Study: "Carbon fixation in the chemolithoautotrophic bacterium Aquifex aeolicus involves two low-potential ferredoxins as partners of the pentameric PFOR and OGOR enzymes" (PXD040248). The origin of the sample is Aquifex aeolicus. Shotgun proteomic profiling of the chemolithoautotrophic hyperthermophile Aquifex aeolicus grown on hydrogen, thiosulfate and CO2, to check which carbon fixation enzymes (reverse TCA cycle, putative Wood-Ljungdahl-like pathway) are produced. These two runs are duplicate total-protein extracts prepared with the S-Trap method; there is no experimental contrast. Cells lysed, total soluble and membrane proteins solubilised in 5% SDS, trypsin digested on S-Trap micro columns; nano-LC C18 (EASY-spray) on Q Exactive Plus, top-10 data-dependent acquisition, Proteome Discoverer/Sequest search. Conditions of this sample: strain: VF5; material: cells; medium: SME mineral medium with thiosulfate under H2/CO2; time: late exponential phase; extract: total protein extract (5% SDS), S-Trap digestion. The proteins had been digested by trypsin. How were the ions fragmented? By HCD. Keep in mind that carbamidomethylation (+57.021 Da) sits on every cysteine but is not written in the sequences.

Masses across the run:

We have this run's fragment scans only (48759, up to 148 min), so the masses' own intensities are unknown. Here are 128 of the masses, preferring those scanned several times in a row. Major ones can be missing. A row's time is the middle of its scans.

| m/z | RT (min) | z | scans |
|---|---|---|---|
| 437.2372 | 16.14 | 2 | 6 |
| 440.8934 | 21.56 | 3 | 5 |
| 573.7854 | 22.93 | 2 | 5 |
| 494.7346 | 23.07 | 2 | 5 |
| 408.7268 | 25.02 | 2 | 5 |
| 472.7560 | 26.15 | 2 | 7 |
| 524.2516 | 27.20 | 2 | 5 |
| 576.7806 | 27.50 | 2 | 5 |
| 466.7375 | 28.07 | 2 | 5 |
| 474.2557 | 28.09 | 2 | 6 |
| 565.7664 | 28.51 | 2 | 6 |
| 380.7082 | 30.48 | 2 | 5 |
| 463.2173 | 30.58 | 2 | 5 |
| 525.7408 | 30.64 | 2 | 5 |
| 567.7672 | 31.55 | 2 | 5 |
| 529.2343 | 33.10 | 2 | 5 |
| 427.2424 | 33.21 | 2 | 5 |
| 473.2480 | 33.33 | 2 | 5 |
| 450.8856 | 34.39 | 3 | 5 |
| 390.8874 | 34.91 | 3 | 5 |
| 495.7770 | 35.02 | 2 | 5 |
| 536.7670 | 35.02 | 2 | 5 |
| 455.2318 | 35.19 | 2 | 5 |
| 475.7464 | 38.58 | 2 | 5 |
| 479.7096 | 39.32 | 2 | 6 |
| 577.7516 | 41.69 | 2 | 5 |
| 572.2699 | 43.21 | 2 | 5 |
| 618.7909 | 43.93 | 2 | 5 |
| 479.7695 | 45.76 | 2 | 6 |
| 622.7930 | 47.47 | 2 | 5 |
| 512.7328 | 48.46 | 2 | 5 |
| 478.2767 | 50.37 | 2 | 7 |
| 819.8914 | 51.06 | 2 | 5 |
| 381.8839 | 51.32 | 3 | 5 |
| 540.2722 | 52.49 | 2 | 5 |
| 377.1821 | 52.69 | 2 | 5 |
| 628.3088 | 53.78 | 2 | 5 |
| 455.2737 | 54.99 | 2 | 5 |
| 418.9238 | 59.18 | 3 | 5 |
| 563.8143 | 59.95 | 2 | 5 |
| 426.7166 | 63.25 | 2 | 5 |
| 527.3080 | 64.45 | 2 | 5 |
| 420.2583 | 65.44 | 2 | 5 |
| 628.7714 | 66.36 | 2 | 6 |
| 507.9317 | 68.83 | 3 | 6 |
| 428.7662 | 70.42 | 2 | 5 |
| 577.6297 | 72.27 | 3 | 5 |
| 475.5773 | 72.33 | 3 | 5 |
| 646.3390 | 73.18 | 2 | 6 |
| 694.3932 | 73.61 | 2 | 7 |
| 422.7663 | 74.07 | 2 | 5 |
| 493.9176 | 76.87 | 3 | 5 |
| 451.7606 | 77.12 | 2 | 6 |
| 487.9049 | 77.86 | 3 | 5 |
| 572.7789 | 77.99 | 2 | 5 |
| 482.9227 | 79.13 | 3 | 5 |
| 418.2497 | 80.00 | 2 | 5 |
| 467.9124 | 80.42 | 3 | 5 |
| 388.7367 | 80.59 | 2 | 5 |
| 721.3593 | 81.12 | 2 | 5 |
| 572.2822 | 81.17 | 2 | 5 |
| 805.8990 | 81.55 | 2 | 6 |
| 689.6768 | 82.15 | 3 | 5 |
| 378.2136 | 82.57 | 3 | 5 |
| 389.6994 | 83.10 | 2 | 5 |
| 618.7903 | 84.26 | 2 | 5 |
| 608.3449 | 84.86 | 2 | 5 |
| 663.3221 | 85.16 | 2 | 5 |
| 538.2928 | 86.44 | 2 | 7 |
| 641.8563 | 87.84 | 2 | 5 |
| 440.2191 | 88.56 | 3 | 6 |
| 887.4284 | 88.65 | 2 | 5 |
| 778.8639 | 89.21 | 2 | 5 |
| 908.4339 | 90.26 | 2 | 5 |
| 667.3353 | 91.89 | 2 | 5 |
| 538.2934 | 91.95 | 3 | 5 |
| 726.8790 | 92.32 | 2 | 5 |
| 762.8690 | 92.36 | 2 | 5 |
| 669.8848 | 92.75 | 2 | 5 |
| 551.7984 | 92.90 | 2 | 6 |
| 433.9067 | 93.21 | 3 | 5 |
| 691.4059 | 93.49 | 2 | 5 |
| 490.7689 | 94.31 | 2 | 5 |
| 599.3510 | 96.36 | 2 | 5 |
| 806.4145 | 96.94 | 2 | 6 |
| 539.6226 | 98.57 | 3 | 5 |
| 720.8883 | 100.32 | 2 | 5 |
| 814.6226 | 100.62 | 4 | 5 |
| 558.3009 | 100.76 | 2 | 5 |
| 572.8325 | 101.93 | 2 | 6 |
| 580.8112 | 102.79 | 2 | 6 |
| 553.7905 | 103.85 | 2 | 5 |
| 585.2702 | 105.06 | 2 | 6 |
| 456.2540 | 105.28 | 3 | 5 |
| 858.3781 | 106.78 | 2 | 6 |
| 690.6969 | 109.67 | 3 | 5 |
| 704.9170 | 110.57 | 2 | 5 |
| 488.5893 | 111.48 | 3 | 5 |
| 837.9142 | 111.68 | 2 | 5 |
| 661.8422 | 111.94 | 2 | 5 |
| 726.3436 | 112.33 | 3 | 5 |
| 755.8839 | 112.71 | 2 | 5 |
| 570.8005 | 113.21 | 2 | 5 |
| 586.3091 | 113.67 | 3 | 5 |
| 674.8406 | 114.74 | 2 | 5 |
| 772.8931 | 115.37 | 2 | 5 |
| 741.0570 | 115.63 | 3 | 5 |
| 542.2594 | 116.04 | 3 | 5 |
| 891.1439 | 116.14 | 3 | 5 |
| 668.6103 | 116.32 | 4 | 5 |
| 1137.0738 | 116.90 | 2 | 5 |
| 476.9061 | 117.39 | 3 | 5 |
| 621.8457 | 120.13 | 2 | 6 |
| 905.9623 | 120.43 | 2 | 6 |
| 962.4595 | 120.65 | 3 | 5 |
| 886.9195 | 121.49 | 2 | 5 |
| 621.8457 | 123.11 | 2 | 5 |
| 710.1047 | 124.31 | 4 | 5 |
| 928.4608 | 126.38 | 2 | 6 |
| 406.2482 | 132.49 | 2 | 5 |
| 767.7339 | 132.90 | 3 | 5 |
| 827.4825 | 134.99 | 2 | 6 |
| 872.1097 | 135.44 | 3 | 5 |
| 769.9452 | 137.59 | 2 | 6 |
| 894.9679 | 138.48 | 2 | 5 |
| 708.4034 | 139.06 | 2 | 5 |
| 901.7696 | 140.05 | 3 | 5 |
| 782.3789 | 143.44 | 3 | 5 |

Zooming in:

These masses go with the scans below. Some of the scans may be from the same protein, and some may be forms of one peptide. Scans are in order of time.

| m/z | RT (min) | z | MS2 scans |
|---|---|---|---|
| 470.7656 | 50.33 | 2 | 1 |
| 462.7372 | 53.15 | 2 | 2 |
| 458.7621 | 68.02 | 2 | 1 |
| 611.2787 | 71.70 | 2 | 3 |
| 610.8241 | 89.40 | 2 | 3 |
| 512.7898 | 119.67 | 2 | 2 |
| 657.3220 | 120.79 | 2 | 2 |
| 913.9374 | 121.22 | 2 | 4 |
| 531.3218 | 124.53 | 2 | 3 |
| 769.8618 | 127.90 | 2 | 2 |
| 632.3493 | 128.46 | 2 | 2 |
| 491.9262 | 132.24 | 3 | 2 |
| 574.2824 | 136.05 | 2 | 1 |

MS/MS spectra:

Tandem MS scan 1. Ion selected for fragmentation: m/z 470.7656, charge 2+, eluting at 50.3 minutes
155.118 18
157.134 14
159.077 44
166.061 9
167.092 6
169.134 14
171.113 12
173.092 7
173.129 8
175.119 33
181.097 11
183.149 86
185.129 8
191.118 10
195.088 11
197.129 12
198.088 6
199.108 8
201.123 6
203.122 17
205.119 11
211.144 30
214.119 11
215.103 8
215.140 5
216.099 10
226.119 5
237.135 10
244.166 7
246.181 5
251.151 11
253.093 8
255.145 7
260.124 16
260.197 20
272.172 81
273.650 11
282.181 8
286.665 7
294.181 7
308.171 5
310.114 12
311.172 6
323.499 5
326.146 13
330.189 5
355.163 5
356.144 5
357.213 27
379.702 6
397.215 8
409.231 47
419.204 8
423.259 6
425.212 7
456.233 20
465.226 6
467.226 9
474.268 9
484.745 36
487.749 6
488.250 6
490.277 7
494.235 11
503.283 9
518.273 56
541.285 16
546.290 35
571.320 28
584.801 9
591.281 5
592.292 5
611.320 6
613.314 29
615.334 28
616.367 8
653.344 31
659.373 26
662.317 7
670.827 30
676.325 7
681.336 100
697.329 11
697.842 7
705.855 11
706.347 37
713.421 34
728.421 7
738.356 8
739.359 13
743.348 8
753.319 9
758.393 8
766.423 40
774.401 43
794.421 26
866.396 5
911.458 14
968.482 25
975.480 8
Annotation:
260.20 y2 +IK
423.26 y3 +Y
419.20 b3 +RDF
518.27 b4 +V
681.34 b5 +Y
794.42 b6 +I
490.28 a4
653.34 a5
766.42 a6
First choice: RDFVYIK
Conf.: 85%
Protein: ADP-L-glycero-D-manno-heptose-6-epimerase (rfaD, O66675)

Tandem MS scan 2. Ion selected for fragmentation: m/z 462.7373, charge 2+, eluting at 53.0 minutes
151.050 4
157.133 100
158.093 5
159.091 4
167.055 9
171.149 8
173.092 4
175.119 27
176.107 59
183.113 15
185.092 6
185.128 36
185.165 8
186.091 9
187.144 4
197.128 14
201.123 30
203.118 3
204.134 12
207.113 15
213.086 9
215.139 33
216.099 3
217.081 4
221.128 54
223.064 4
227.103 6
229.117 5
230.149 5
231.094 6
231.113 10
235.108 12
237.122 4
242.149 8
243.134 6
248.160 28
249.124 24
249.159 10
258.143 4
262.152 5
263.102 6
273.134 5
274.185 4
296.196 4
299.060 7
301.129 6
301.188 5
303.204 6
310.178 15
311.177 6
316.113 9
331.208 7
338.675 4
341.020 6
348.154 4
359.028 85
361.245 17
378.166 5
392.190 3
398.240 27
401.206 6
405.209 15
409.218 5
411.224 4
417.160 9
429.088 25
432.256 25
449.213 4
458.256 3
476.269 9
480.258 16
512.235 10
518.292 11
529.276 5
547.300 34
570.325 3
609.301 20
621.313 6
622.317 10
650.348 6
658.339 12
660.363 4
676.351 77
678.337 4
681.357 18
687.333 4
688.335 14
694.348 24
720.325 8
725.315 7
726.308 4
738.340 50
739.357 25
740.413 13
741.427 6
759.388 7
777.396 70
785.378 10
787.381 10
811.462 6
Annotation:
248.16 y2 +TK
361.25 y3 +L
476.27 y4 +D
547.30 y5 +A
676.35 y6 +E
338.68 y6^2
777.40 y7 +T
249.12 b2 +FT
378.17 b3 +E
230.15 y2-H2O
458.26 y4-H2O
658.34 y6-H2O
759.39 y7-H2O
231.11 b2-H2O
221.13 a2
316.11 int. EAD
401.21 int. ADLT
417.16 int. TEAD
First choice: FTEADLTK
Conf.: 99%
Protein: ADP-L-glycero-D-manno-heptose-6-epimerase (rfaD, O66675)

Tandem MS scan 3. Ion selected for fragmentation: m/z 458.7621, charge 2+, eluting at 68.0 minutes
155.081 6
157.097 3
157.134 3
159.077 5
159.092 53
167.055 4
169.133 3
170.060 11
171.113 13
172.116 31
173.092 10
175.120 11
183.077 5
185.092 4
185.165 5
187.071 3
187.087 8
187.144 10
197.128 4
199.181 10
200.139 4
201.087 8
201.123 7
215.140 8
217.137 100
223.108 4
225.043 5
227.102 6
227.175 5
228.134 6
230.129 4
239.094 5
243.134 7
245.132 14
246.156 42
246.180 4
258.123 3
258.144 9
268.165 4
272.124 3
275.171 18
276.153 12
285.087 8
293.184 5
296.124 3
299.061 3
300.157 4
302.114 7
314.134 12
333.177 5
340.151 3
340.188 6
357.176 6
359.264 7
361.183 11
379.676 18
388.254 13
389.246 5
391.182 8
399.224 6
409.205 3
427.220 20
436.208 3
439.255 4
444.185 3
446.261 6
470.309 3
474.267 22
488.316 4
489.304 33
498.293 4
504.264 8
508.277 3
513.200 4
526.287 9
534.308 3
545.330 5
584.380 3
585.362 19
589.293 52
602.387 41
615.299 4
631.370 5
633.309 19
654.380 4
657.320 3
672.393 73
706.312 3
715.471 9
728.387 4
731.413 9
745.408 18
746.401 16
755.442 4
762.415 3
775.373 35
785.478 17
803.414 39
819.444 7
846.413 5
Annotation:
246.18 y2 +VK
359.26 y3 +L
585.36 y5 +PE
293.18 y5^2
672.39 y6 +S
785.48 y7 +I
245.13 b2 +MI
654.38 y6-H2O
217.14 a2
296.12 int. SPE-H2O
314.13 int. SPE
340.19 int. PEL
427.22 int. ISPE
439.26 int. PELV
First choice: MISPELVK
Conf.: 99%
Protein: RNA ligase (aq_1106, O67191)
Looks chimeric with: EAILTIGAK, 2+, precursor 458.28. Ions: b2 201.09, y3 275.17, y4 388.25, y5 489.30, y6 602.39, y7 715.47

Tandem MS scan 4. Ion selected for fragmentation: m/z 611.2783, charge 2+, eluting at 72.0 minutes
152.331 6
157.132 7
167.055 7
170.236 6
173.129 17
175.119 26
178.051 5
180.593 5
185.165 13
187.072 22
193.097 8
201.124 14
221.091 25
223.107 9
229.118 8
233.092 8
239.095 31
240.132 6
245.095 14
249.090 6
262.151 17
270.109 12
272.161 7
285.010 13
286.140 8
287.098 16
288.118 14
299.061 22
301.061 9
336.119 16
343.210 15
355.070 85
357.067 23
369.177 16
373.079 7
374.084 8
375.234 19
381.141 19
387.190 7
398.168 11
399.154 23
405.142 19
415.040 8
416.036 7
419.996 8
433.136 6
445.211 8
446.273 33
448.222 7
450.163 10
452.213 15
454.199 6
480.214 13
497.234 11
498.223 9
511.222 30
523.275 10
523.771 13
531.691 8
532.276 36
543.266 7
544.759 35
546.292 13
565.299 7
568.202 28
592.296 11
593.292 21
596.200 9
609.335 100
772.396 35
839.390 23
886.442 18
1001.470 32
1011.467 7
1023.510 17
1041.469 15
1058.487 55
Annotation:
175.12 y1 +R
262.15 y2 +S
375.23 y3 +L
446.27 y4 +A
609.34 y5 +Y
772.40 y6 +Y
886.44 y7 +N
1001.47 y8 +D
1058.49 y9 +G
221.09 b2 +YG
336.12 b3 +D
450.16 b4 +N
1041.47 y9-NH3
433.14 b4-NH3
596.20 b5-NH3
193.10 a2
272.16 int. ALS
287.10 int. GDN
398.17 int. YYA
First choice: YGDNYYALSR
Conf.: 99%
Protein: RNA ligase (aq_1106, O67191)

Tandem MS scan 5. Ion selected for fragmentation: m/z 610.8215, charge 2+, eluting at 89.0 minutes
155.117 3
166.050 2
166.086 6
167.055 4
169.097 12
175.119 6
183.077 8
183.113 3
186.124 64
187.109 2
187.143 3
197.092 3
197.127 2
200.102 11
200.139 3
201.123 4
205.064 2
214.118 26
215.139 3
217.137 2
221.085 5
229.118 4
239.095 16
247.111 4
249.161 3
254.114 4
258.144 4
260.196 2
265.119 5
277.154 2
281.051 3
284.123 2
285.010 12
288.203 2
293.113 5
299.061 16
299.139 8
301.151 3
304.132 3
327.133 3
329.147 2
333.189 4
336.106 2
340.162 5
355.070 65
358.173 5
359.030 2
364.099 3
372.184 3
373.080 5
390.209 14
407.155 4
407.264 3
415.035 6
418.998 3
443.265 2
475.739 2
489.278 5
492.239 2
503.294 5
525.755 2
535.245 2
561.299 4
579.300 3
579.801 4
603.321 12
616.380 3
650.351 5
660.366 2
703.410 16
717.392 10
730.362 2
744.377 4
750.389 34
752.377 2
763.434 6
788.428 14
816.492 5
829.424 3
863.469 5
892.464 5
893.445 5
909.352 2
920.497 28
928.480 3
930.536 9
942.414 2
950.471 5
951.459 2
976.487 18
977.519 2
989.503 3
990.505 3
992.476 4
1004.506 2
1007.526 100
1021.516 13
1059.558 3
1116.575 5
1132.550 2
Annotation:
175.12 y1 +R
333.19 y3 +TG
390.21 y4 +G
489.28 y5 +V
603.32 y6 +N
750.39 y7 +F
863.47 y8 +I
920.50 y9 +G
1007.53 y10 +S
214.12 b2 +NV
301.15 b3 +S
358.17 b4 +G
989.50 b10
990.51 y10-NH3
197.09 b2-NH3
284.12 b3-NH3
340.16 b4-H2O
186.12 a2
169.10 int. VS-H2O
187.11 int. VS
258.14 int. SGI
First choice: NVSGIFNVGTGR
Conf.: 99%
Protein: ADP-L-glycero-D-manno-heptose-6-epimerase (rfaD, O66675)
Looks chimeric with: VM[Oxidation]GMAGVLDSAR, 2+, precursor 611.80. Ions: b2 247.11, b3 304.13, y5 561.30, y6 660.37, y7 717.39, y8 788.43, y10 976.49

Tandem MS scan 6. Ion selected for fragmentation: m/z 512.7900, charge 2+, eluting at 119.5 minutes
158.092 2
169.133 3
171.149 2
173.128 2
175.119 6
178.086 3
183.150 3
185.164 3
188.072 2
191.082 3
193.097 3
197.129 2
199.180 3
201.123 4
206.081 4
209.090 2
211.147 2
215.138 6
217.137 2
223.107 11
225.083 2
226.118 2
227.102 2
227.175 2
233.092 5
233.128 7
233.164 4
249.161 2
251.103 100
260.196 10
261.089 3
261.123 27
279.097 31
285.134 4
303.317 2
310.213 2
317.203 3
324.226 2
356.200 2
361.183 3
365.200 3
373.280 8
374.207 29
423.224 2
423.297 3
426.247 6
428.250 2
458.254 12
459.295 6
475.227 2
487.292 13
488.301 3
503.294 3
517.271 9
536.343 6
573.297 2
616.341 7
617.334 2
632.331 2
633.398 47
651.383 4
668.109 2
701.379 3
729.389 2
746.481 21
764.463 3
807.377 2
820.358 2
Annotation:
260.20 y2 +IK
373.28 y3 +I
536.34 y4 +Y
633.40 y5 +P
317.20 y5^2
746.48 y6 +L
279.10 b2 +DY
261.09 b2-H2O
251.10 a2
199.18 int. II-CO
227.18 int. II
233.13 int. PY-CO
261.12 int. PY
374.21 int. YLP
487.29 int. LPYI
First choice: DYLPYIIK
Conf.: 99%
Protein: ADP-L-glycero-D-manno-heptose-6-epimerase (rfaD, O66675)

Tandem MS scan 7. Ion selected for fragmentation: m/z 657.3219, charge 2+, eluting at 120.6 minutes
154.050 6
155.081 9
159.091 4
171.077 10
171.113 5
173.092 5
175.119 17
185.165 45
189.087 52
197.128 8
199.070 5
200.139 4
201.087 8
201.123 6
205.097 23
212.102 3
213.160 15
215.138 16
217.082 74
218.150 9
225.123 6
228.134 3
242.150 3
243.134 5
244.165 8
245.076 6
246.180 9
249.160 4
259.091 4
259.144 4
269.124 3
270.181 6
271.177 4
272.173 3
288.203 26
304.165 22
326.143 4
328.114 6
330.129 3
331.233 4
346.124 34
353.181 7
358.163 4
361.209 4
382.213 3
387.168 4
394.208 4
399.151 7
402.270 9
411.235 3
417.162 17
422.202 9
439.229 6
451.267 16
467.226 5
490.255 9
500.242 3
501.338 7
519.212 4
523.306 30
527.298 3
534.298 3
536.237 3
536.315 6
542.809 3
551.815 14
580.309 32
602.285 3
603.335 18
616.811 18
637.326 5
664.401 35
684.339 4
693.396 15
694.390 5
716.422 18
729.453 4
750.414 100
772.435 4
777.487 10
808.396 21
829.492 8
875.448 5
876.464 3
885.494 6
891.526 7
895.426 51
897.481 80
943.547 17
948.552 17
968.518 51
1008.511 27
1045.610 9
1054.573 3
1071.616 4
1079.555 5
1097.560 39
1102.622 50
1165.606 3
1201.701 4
Annotation:
175.12 y1 +R
288.20 y2 +L
451.27 y3 +Y
580.31 y4 +E
693.40 y5 +L
750.41 y6 +G
897.48 y7 +F
968.52 y8 +A
1097.56 y9 +E
217.08 b2 +SE
346.12 b3 +E
417.16 b4 +A
271.18 y2-NH3
1079.56 y9-H2O
199.07 b2-H2O
328.11 b3-H2O
399.15 b4-H2O
189.09 a2
171.11 int. GL
173.09 int. EA-CO
201.09 int. EA
205.10 int. FG
215.14 int. LE-CO
225.12 int. LE-H2O
243.13 int. LE
259.09 int. EE
330.13 int. EEA
First choice: SEEAFGLEYLR
Conf.: 99%
Protein: RNA ligase (aq_1106, O67191)
Looks chimeric with: IVGPGNIYVALAK, 2+, precursor 657.89. Ions: b2 213.16, y2 218.15, b3 270.18, y3 331.23, y4 402.27, y5 501.34, y6 664.40, y7 777.49, y8 891.53, y9 948.55, y10 1045.61, y11 1102.62, y12 1201.70

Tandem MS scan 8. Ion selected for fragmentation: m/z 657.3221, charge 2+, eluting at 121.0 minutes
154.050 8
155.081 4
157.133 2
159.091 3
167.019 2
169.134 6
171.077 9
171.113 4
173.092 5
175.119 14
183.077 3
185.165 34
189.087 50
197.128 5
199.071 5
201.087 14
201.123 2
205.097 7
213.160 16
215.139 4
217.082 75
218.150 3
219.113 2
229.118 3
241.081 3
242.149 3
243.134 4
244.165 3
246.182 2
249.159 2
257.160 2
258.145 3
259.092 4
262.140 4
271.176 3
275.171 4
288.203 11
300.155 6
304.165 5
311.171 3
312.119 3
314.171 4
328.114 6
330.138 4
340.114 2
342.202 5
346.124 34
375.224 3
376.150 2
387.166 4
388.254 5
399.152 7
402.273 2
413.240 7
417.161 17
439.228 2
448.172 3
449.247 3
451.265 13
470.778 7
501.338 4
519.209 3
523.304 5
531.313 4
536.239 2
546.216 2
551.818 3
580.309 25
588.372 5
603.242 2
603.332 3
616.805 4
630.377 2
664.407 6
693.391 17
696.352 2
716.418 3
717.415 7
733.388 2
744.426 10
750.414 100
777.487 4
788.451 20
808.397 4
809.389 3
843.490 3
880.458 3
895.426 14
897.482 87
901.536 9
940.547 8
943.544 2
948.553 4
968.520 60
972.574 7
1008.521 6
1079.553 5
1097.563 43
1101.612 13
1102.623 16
The same precursor as scan 7 and at about the same time. The peaks in common include scan 7's y2, y3, y4, y5, y6, y7, y8 and y9.
Annotation:
175.12 y1 +R
288.20 y2 +L
451.27 y3 +Y
580.31 y4 +E
693.39 y5 +L
750.41 y6 +G
897.48 y7 +F
449.25 y7^2
968.52 y8 +A
1097.56 y9 +E
217.08 b2 +SE
346.12 b3 +E
417.16 b4 +A
271.18 y2-NH3
733.39 y6-NH3
880.46 y7-NH3
1079.55 y9-H2O
199.07 b2-H2O
328.11 b3-H2O
399.15 b4-H2O
546.22 b5-H2O
603.24 b6-H2O
189.09 a2
171.11 int. GL
173.09 int. EA-CO
183.08 int. EA-H2O
201.09 int. EA
205.10 int. FG
215.14 int. LE-CO
219.11 int. AF
241.08 int. EE-H2O
243.13 int. LE
259.09 int. EE
300.16 int. GLE
First choice: SEEAFGLEYLR
Conf.: 99%
Protein: RNA ligase (aq_1106, O67191)
Looks chimeric with: LVEAIAESIIQK, 2+, precursor 657.39. Ions: b2 213.16, y2 275.17, b3 342.20, y3 388.25, b4 413.24, y4 501.34, y5 588.37, y6 717.42, y7 788.45, y8 901.54, y9 972.57, y10 1101.61

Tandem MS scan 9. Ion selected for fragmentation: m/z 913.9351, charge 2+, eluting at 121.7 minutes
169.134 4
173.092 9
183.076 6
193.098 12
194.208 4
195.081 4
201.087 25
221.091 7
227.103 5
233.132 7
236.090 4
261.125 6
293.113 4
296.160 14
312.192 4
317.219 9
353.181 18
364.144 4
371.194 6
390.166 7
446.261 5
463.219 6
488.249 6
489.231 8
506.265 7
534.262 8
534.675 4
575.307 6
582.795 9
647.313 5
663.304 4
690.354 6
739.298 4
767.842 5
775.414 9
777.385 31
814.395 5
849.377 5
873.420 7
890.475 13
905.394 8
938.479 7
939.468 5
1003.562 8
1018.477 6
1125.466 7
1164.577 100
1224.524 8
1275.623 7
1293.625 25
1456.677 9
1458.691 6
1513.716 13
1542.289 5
Annotation:
317.22 y3 +GIK
446.26 y4 +E
575.31 y5 +E
775.41 y7 +SL
938.48 y8 +Y
1164.58 y10 +PE
582.80 y10^2
1293.63 y11 +E
647.31 y11^2
1456.68 y12 +Y
1513.72 y13 +G
201.09 b2 +EA
371.19 b4 +LG
534.26 b5 +Y
663.30 b6 +E
1275.62 y11-H2O
183.08 b2-H2O
296.16 b3-H2O
353.18 b4-H2O
173.09 a2
506.27 a5
193.10 int. GY-CO
221.09 int. GY
227.10 int. EP
293.11 int. YE
390.17 int. YEP
463.22 int. LGYE
First choice: EALGYEPEYSLEEGIK
Conf.: 99%
Protein: ADP-L-glycero-D-manno-heptose-6-epimerase (rfaD, O66675)

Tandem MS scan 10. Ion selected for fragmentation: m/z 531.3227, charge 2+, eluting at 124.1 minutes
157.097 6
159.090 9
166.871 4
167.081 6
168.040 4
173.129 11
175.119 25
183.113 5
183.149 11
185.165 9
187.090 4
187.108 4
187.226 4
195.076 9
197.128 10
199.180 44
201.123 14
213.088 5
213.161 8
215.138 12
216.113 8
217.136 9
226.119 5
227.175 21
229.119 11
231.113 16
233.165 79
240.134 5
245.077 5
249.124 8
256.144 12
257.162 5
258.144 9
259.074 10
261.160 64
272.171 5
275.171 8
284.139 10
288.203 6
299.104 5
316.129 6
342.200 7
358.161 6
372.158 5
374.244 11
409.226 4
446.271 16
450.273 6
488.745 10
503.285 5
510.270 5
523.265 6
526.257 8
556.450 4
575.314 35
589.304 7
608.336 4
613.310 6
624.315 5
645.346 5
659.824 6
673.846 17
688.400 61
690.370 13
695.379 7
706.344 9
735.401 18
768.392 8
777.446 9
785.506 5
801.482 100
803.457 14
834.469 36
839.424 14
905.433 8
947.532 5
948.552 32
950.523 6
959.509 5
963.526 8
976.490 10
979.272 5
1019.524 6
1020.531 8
Annotation:
175.12 y1 +R
288.20 y2 +L
446.27 y4 +TG
575.31 y5 +E
688.40 y6 +L
801.48 y7 +L
948.55 y8 +F
261.16 b2 +IF
374.24 b3 +L
233.17 a2
503.29 int. FLLE
First choice: IFLLETGLR
Conf.: 99%
Protein: RNA ligase (aq_1106, O67191)

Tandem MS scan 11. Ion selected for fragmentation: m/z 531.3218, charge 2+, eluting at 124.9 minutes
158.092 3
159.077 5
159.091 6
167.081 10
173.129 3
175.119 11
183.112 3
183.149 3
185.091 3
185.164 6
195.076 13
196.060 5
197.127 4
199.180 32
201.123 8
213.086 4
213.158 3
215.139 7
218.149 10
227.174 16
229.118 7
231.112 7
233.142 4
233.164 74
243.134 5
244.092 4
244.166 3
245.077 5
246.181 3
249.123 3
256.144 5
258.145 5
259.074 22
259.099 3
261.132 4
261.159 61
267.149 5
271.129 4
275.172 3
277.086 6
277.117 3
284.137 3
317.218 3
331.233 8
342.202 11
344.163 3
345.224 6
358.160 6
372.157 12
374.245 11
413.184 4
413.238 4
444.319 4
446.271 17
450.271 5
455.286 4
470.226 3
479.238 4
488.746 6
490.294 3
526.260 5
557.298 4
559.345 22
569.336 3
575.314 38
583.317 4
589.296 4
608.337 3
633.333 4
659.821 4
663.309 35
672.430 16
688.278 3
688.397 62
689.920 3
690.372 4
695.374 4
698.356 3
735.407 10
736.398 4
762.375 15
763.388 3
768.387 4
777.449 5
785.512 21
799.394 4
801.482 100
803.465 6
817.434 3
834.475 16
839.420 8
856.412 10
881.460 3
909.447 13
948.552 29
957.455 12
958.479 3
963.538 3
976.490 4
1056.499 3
The same precursor as scan 10. Shared peaks include that scan's b2, b3, y1, y4, y5, y6, y7 and y8.
Annotation:
175.12 y1 +R
345.22 y3 +GL
446.27 y4 +T
575.31 y5 +E
688.40 y6 +L
801.48 y7 +L
948.55 y8 +F
261.16 b2 +IF
374.25 b3 +L
158.09 y1-NH3
557.30 y5-H2O
233.16 a2
159.08 int. TG
199.18 int. LL-CO
215.14 int. LE-CO
227.17 int. LL
243.13 int. LE
First choice: IFLLETGLR
Conf.: 99%
Protein: RNA ligase (aq_1106, O67191)
Looks chimeric with: LRDYDVFFLTGTDEHGLK, 4+, precursor 532.27. Ions: y3 317.22, y5 583.32, b5 663.31, b6 762.38, y7 799.39, y8 856.41, b7 909.45

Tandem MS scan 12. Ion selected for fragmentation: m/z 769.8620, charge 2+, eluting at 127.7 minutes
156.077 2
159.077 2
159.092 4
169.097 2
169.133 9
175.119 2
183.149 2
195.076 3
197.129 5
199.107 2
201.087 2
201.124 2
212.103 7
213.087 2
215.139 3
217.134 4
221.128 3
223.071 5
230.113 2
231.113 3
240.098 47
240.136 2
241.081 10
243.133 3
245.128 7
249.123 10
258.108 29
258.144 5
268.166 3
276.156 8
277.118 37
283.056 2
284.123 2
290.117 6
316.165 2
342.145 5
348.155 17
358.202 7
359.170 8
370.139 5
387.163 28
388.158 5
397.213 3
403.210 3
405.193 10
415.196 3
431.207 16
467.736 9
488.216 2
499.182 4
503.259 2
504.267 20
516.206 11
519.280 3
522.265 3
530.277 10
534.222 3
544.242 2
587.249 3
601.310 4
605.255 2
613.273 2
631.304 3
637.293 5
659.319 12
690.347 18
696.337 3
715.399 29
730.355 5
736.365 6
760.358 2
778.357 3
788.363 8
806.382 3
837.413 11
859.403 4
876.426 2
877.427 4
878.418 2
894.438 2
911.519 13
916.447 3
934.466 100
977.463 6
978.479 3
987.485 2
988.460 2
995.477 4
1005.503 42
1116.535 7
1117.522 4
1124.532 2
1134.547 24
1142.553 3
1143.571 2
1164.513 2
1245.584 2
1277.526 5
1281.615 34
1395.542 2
Annotation:
276.16 y2 +EK
405.19 y3 +E
504.27 y4 +V
690.35 y5 +W
837.41 y6 +F
934.47 y7 +P
467.74 y7^2
1005.50 y8 +A
503.26 y8^2
1281.62 y10 +FE
258.11 b2 +EQ
534.22 b4 +FE
605.26 b5 +A
258.14 y2-H2O
916.45 y7-H2O
987.49 y8-H2O
1117.52 y9-NH3
696.34 y11-H2O^2
240.10 b2-H2O
241.08 b2-NH3
387.16 b3-H2O
516.21 b4-H2O
587.25 b5-H2O
230.11 a2
169.10 int. AP
201.09 int. EA
217.13 int. PF-CO
245.13 int. PF
249.12 int. FE-CO
277.12 int. FE
316.17 int. APF
348.16 int. FEA
415.20 int. WVE
431.21 int. PFW
530.28 int. PFWV
544.24 int. WVEE
659.32 int. PFWVE
788.36 int. PFWVEE
159.09 W immonium
First choice: EQFEAPFWVEEK
Conf.: 99%
Protein: RNA ligase (aq_1106, O67191)

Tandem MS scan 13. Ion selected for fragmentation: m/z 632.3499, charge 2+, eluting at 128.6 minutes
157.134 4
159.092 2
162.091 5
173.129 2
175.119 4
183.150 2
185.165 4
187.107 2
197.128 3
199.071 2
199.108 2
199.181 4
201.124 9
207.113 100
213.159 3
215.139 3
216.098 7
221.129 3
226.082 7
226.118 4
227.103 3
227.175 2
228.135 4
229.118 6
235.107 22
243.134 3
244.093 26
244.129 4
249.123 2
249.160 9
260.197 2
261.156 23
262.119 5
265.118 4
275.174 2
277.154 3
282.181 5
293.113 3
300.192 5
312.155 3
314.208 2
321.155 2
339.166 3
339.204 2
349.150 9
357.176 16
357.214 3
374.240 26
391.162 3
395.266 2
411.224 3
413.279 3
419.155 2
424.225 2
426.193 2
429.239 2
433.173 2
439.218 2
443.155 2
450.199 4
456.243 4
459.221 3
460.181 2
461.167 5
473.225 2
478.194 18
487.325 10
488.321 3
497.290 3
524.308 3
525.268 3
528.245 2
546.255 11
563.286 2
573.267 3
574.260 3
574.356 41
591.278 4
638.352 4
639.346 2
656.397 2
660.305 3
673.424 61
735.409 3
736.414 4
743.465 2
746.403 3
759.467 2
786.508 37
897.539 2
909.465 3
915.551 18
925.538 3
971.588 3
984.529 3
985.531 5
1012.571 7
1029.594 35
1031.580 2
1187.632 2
Annotation:
261.16 y2 +NK
374.24 y3 +L
487.33 y4 +I
574.36 y5 +S
673.42 y6 +V
786.51 y7 +I
915.55 y8 +E
1029.59 y9 +N
235.11 b2 +SF
349.15 b3 +N
478.19 b4 +E
591.28 b5 +I
244.13 y2-NH3
357.21 y3-NH3
656.40 y6-NH3
897.54 y8-H2O
1012.57 y9-NH3
460.18 b4-H2O
461.17 b4-NH3
573.27 b5-H2O
985.53 b9-H2O
207.11 a2
321.16 a3
450.20 a4
563.29 a5
173.13 int. SI-CO
185.17 int. IV-CO
187.11 int. VS
199.18 int. IL-CO
201.12 int. SI
213.16 int. IV
215.14 int. EI-CO
216.10 int. NE-CO
226.08 int. NE-H2O
227.18 int. IL
228.14 int. LN
243.13 int. EI
244.09 int. NE
262.12 int. FN
282.18 int. IVS-H2O
300.19 int. IVS
314.21 int. SIL
339.17 int. NEI-H2O
357.18 int. NEI
391.16 int. FNE
413.28 int. IVSI
456.24 int. NEIV
First choice: SFNEIVSILNK
Conf.: 99%
Protein: ADP-L-glycero-D-manno-heptose-6-epimerase (rfaD, O66675)

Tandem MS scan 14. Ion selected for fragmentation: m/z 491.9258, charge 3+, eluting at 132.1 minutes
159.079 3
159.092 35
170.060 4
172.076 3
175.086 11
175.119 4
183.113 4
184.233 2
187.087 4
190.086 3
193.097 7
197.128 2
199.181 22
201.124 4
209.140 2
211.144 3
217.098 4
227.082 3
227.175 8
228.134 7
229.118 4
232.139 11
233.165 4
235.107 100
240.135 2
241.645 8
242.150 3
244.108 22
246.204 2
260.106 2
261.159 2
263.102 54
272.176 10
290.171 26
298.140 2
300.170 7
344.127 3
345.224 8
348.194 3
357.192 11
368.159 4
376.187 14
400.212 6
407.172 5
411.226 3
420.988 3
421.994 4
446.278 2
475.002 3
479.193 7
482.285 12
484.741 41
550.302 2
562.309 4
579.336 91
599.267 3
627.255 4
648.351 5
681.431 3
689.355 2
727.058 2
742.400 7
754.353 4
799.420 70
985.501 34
Annotation:
175.12 y1 +R
232.14 y2 +G
345.22 y3 +I
482.29 y4 +H
241.65 y4^2
579.34 y5 +P
290.17 y5^2
742.40 y6 +Y
799.42 y7 +G
400.21 y7^2
985.50 y8 +W
263.10 b2 +DF
376.19 b3 +I
562.31 y5-NH3
484.74 y8-NH3^2
235.11 a2
348.19 a3
199.18 int. II-CO
227.18 int. II
233.17 int. FI-CO
244.11 int. WG
261.16 int. FI
272.18 int. IW-CO
300.17 int. IW
357.19 int. IWG
407.17 int. WGY
159.09 W immonium
First choice: DFIIWGYPHIGR
Conf.: 99%
Protein: RNA ligase (aq_1106, O67191)

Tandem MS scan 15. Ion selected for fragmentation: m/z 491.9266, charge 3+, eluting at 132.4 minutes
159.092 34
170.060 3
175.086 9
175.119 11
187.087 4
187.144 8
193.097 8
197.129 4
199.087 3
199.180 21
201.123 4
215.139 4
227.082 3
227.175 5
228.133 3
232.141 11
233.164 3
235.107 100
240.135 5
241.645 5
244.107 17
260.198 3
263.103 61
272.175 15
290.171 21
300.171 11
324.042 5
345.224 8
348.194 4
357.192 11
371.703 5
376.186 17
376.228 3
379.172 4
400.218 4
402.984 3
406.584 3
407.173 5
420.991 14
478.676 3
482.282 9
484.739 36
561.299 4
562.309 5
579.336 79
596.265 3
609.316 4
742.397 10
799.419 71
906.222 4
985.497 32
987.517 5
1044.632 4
The same precursor as scan 14 and at about the same time. Recurring here: scan 14's y3, y4, y4^2, y5, y5^2, y6, y7 and y8.
Annotation:
175.12 y1 +R
232.14 y2 +G
345.22 y3 +I
482.28 y4 +H
241.65 y4^2
579.34 y5 +P
290.17 y5^2
742.40 y6 +Y
371.70 y6^2
799.42 y7 +G
985.50 y8 +W
263.10 b2 +DF
376.19 b3 +I
562.31 y5-NH3
484.74 y8-NH3^2
235.11 a2
348.19 a3
199.18 int. II-CO
227.18 int. II
244.11 int. WG
272.18 int. IW-CO
300.17 int. IW
357.19 int. IWG
407.17 int. WGY
159.09 W immonium
First choice: DFIIWGYPHIGR
Conf.: 99%
Protein: RNA ligase (aq_1106, O67191)

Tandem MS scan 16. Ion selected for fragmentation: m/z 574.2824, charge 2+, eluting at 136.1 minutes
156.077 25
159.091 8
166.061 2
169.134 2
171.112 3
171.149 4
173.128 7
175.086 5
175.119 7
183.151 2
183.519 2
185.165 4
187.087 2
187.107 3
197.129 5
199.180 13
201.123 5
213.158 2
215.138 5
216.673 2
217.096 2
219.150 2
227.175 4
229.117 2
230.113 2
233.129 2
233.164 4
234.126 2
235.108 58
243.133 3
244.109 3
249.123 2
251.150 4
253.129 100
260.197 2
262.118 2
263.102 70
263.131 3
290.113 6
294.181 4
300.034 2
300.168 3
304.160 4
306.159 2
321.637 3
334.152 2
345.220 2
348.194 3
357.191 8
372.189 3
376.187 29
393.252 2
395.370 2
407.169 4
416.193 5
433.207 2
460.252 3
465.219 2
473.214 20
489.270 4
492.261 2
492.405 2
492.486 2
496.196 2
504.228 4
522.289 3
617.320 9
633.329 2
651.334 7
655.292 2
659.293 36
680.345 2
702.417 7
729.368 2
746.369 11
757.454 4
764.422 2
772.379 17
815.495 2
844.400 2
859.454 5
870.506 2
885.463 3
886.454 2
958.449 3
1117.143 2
Compared with scan 14, the neutral mass is about 326.21 Da lighter. Recurring here: scan 14's b2 and b3. Shifted by that mass: that scan's y4 to 156.08 (y1 here), y5 to 253.13 (y2 here), y6 to 416.19 (y3 here), y7 to 473.21 (y4 here), y8 to 659.29 (y5 here).
Annotation:
156.08 y1 +H
253.13 y2 +P
416.19 y3 +Y
473.21 y4 +G
659.29 y5 +W
772.38 y6 +I
885.46 y7 +I
263.10 b2 +DF
376.19 b3 +I
489.27 b4 +I
235.11 a2
348.19 a3
199.18 int. II-CO
227.18 int. II
244.11 int. WG
300.17 int. IW
357.19 int. IWG
407.17 int. WGY
159.09 W immonium
First choice: DFIIWGYPH
Conf.: 99%
Protein: RNA ligase (aq_1106, O67191)

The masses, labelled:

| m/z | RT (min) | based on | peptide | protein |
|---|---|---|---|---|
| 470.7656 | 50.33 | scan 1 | RDFVYIK | rfaD |
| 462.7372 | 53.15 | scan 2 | FTEADLTK | rfaD |
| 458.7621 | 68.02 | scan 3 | MISPELVK | RNA ligase (O67191) |
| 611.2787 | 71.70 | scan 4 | YGDNYYALSR | RNA ligase (O67191) |
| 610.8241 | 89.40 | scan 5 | NVSGIFNVGTGR | rfaD |
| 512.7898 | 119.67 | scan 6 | DYLPYIIK | rfaD |
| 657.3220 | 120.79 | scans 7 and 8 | SEEAFGLEYLR | RNA ligase (O67191) |
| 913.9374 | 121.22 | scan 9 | EALGYEPEYSLEEGIK | rfaD |
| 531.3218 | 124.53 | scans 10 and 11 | IFLLETGLR | RNA ligase (O67191) |
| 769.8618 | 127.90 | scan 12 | EQFEAPFWVEEK | RNA ligase (O67191) |
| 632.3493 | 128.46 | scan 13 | SFNEIVSILNK | rfaD |
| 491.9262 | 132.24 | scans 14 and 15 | DFIIWGYPHIGR | RNA ligase (O67191) |
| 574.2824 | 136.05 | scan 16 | DFIIWGYPH | RNA ligase (O67191) |

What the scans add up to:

- Scans 1, 2, 5, 6, 9 and 13: 6 peptides of ADP-L-glycero-D-manno-heptose-6-epimerase (rfaD, O66675). These scans cover residues 209-215, 228-239, 242-252, 273-280 and 283-306 of its 310 residues.
- Scans 3, 4, 7, 8, 10, 11, 12, 14, 15 and 16: 7 peptides of RNA ligase (aq_1106, O67191). These scans cover residues 1-8, 18-28, 45-77 and 88-97 of its 367 residues.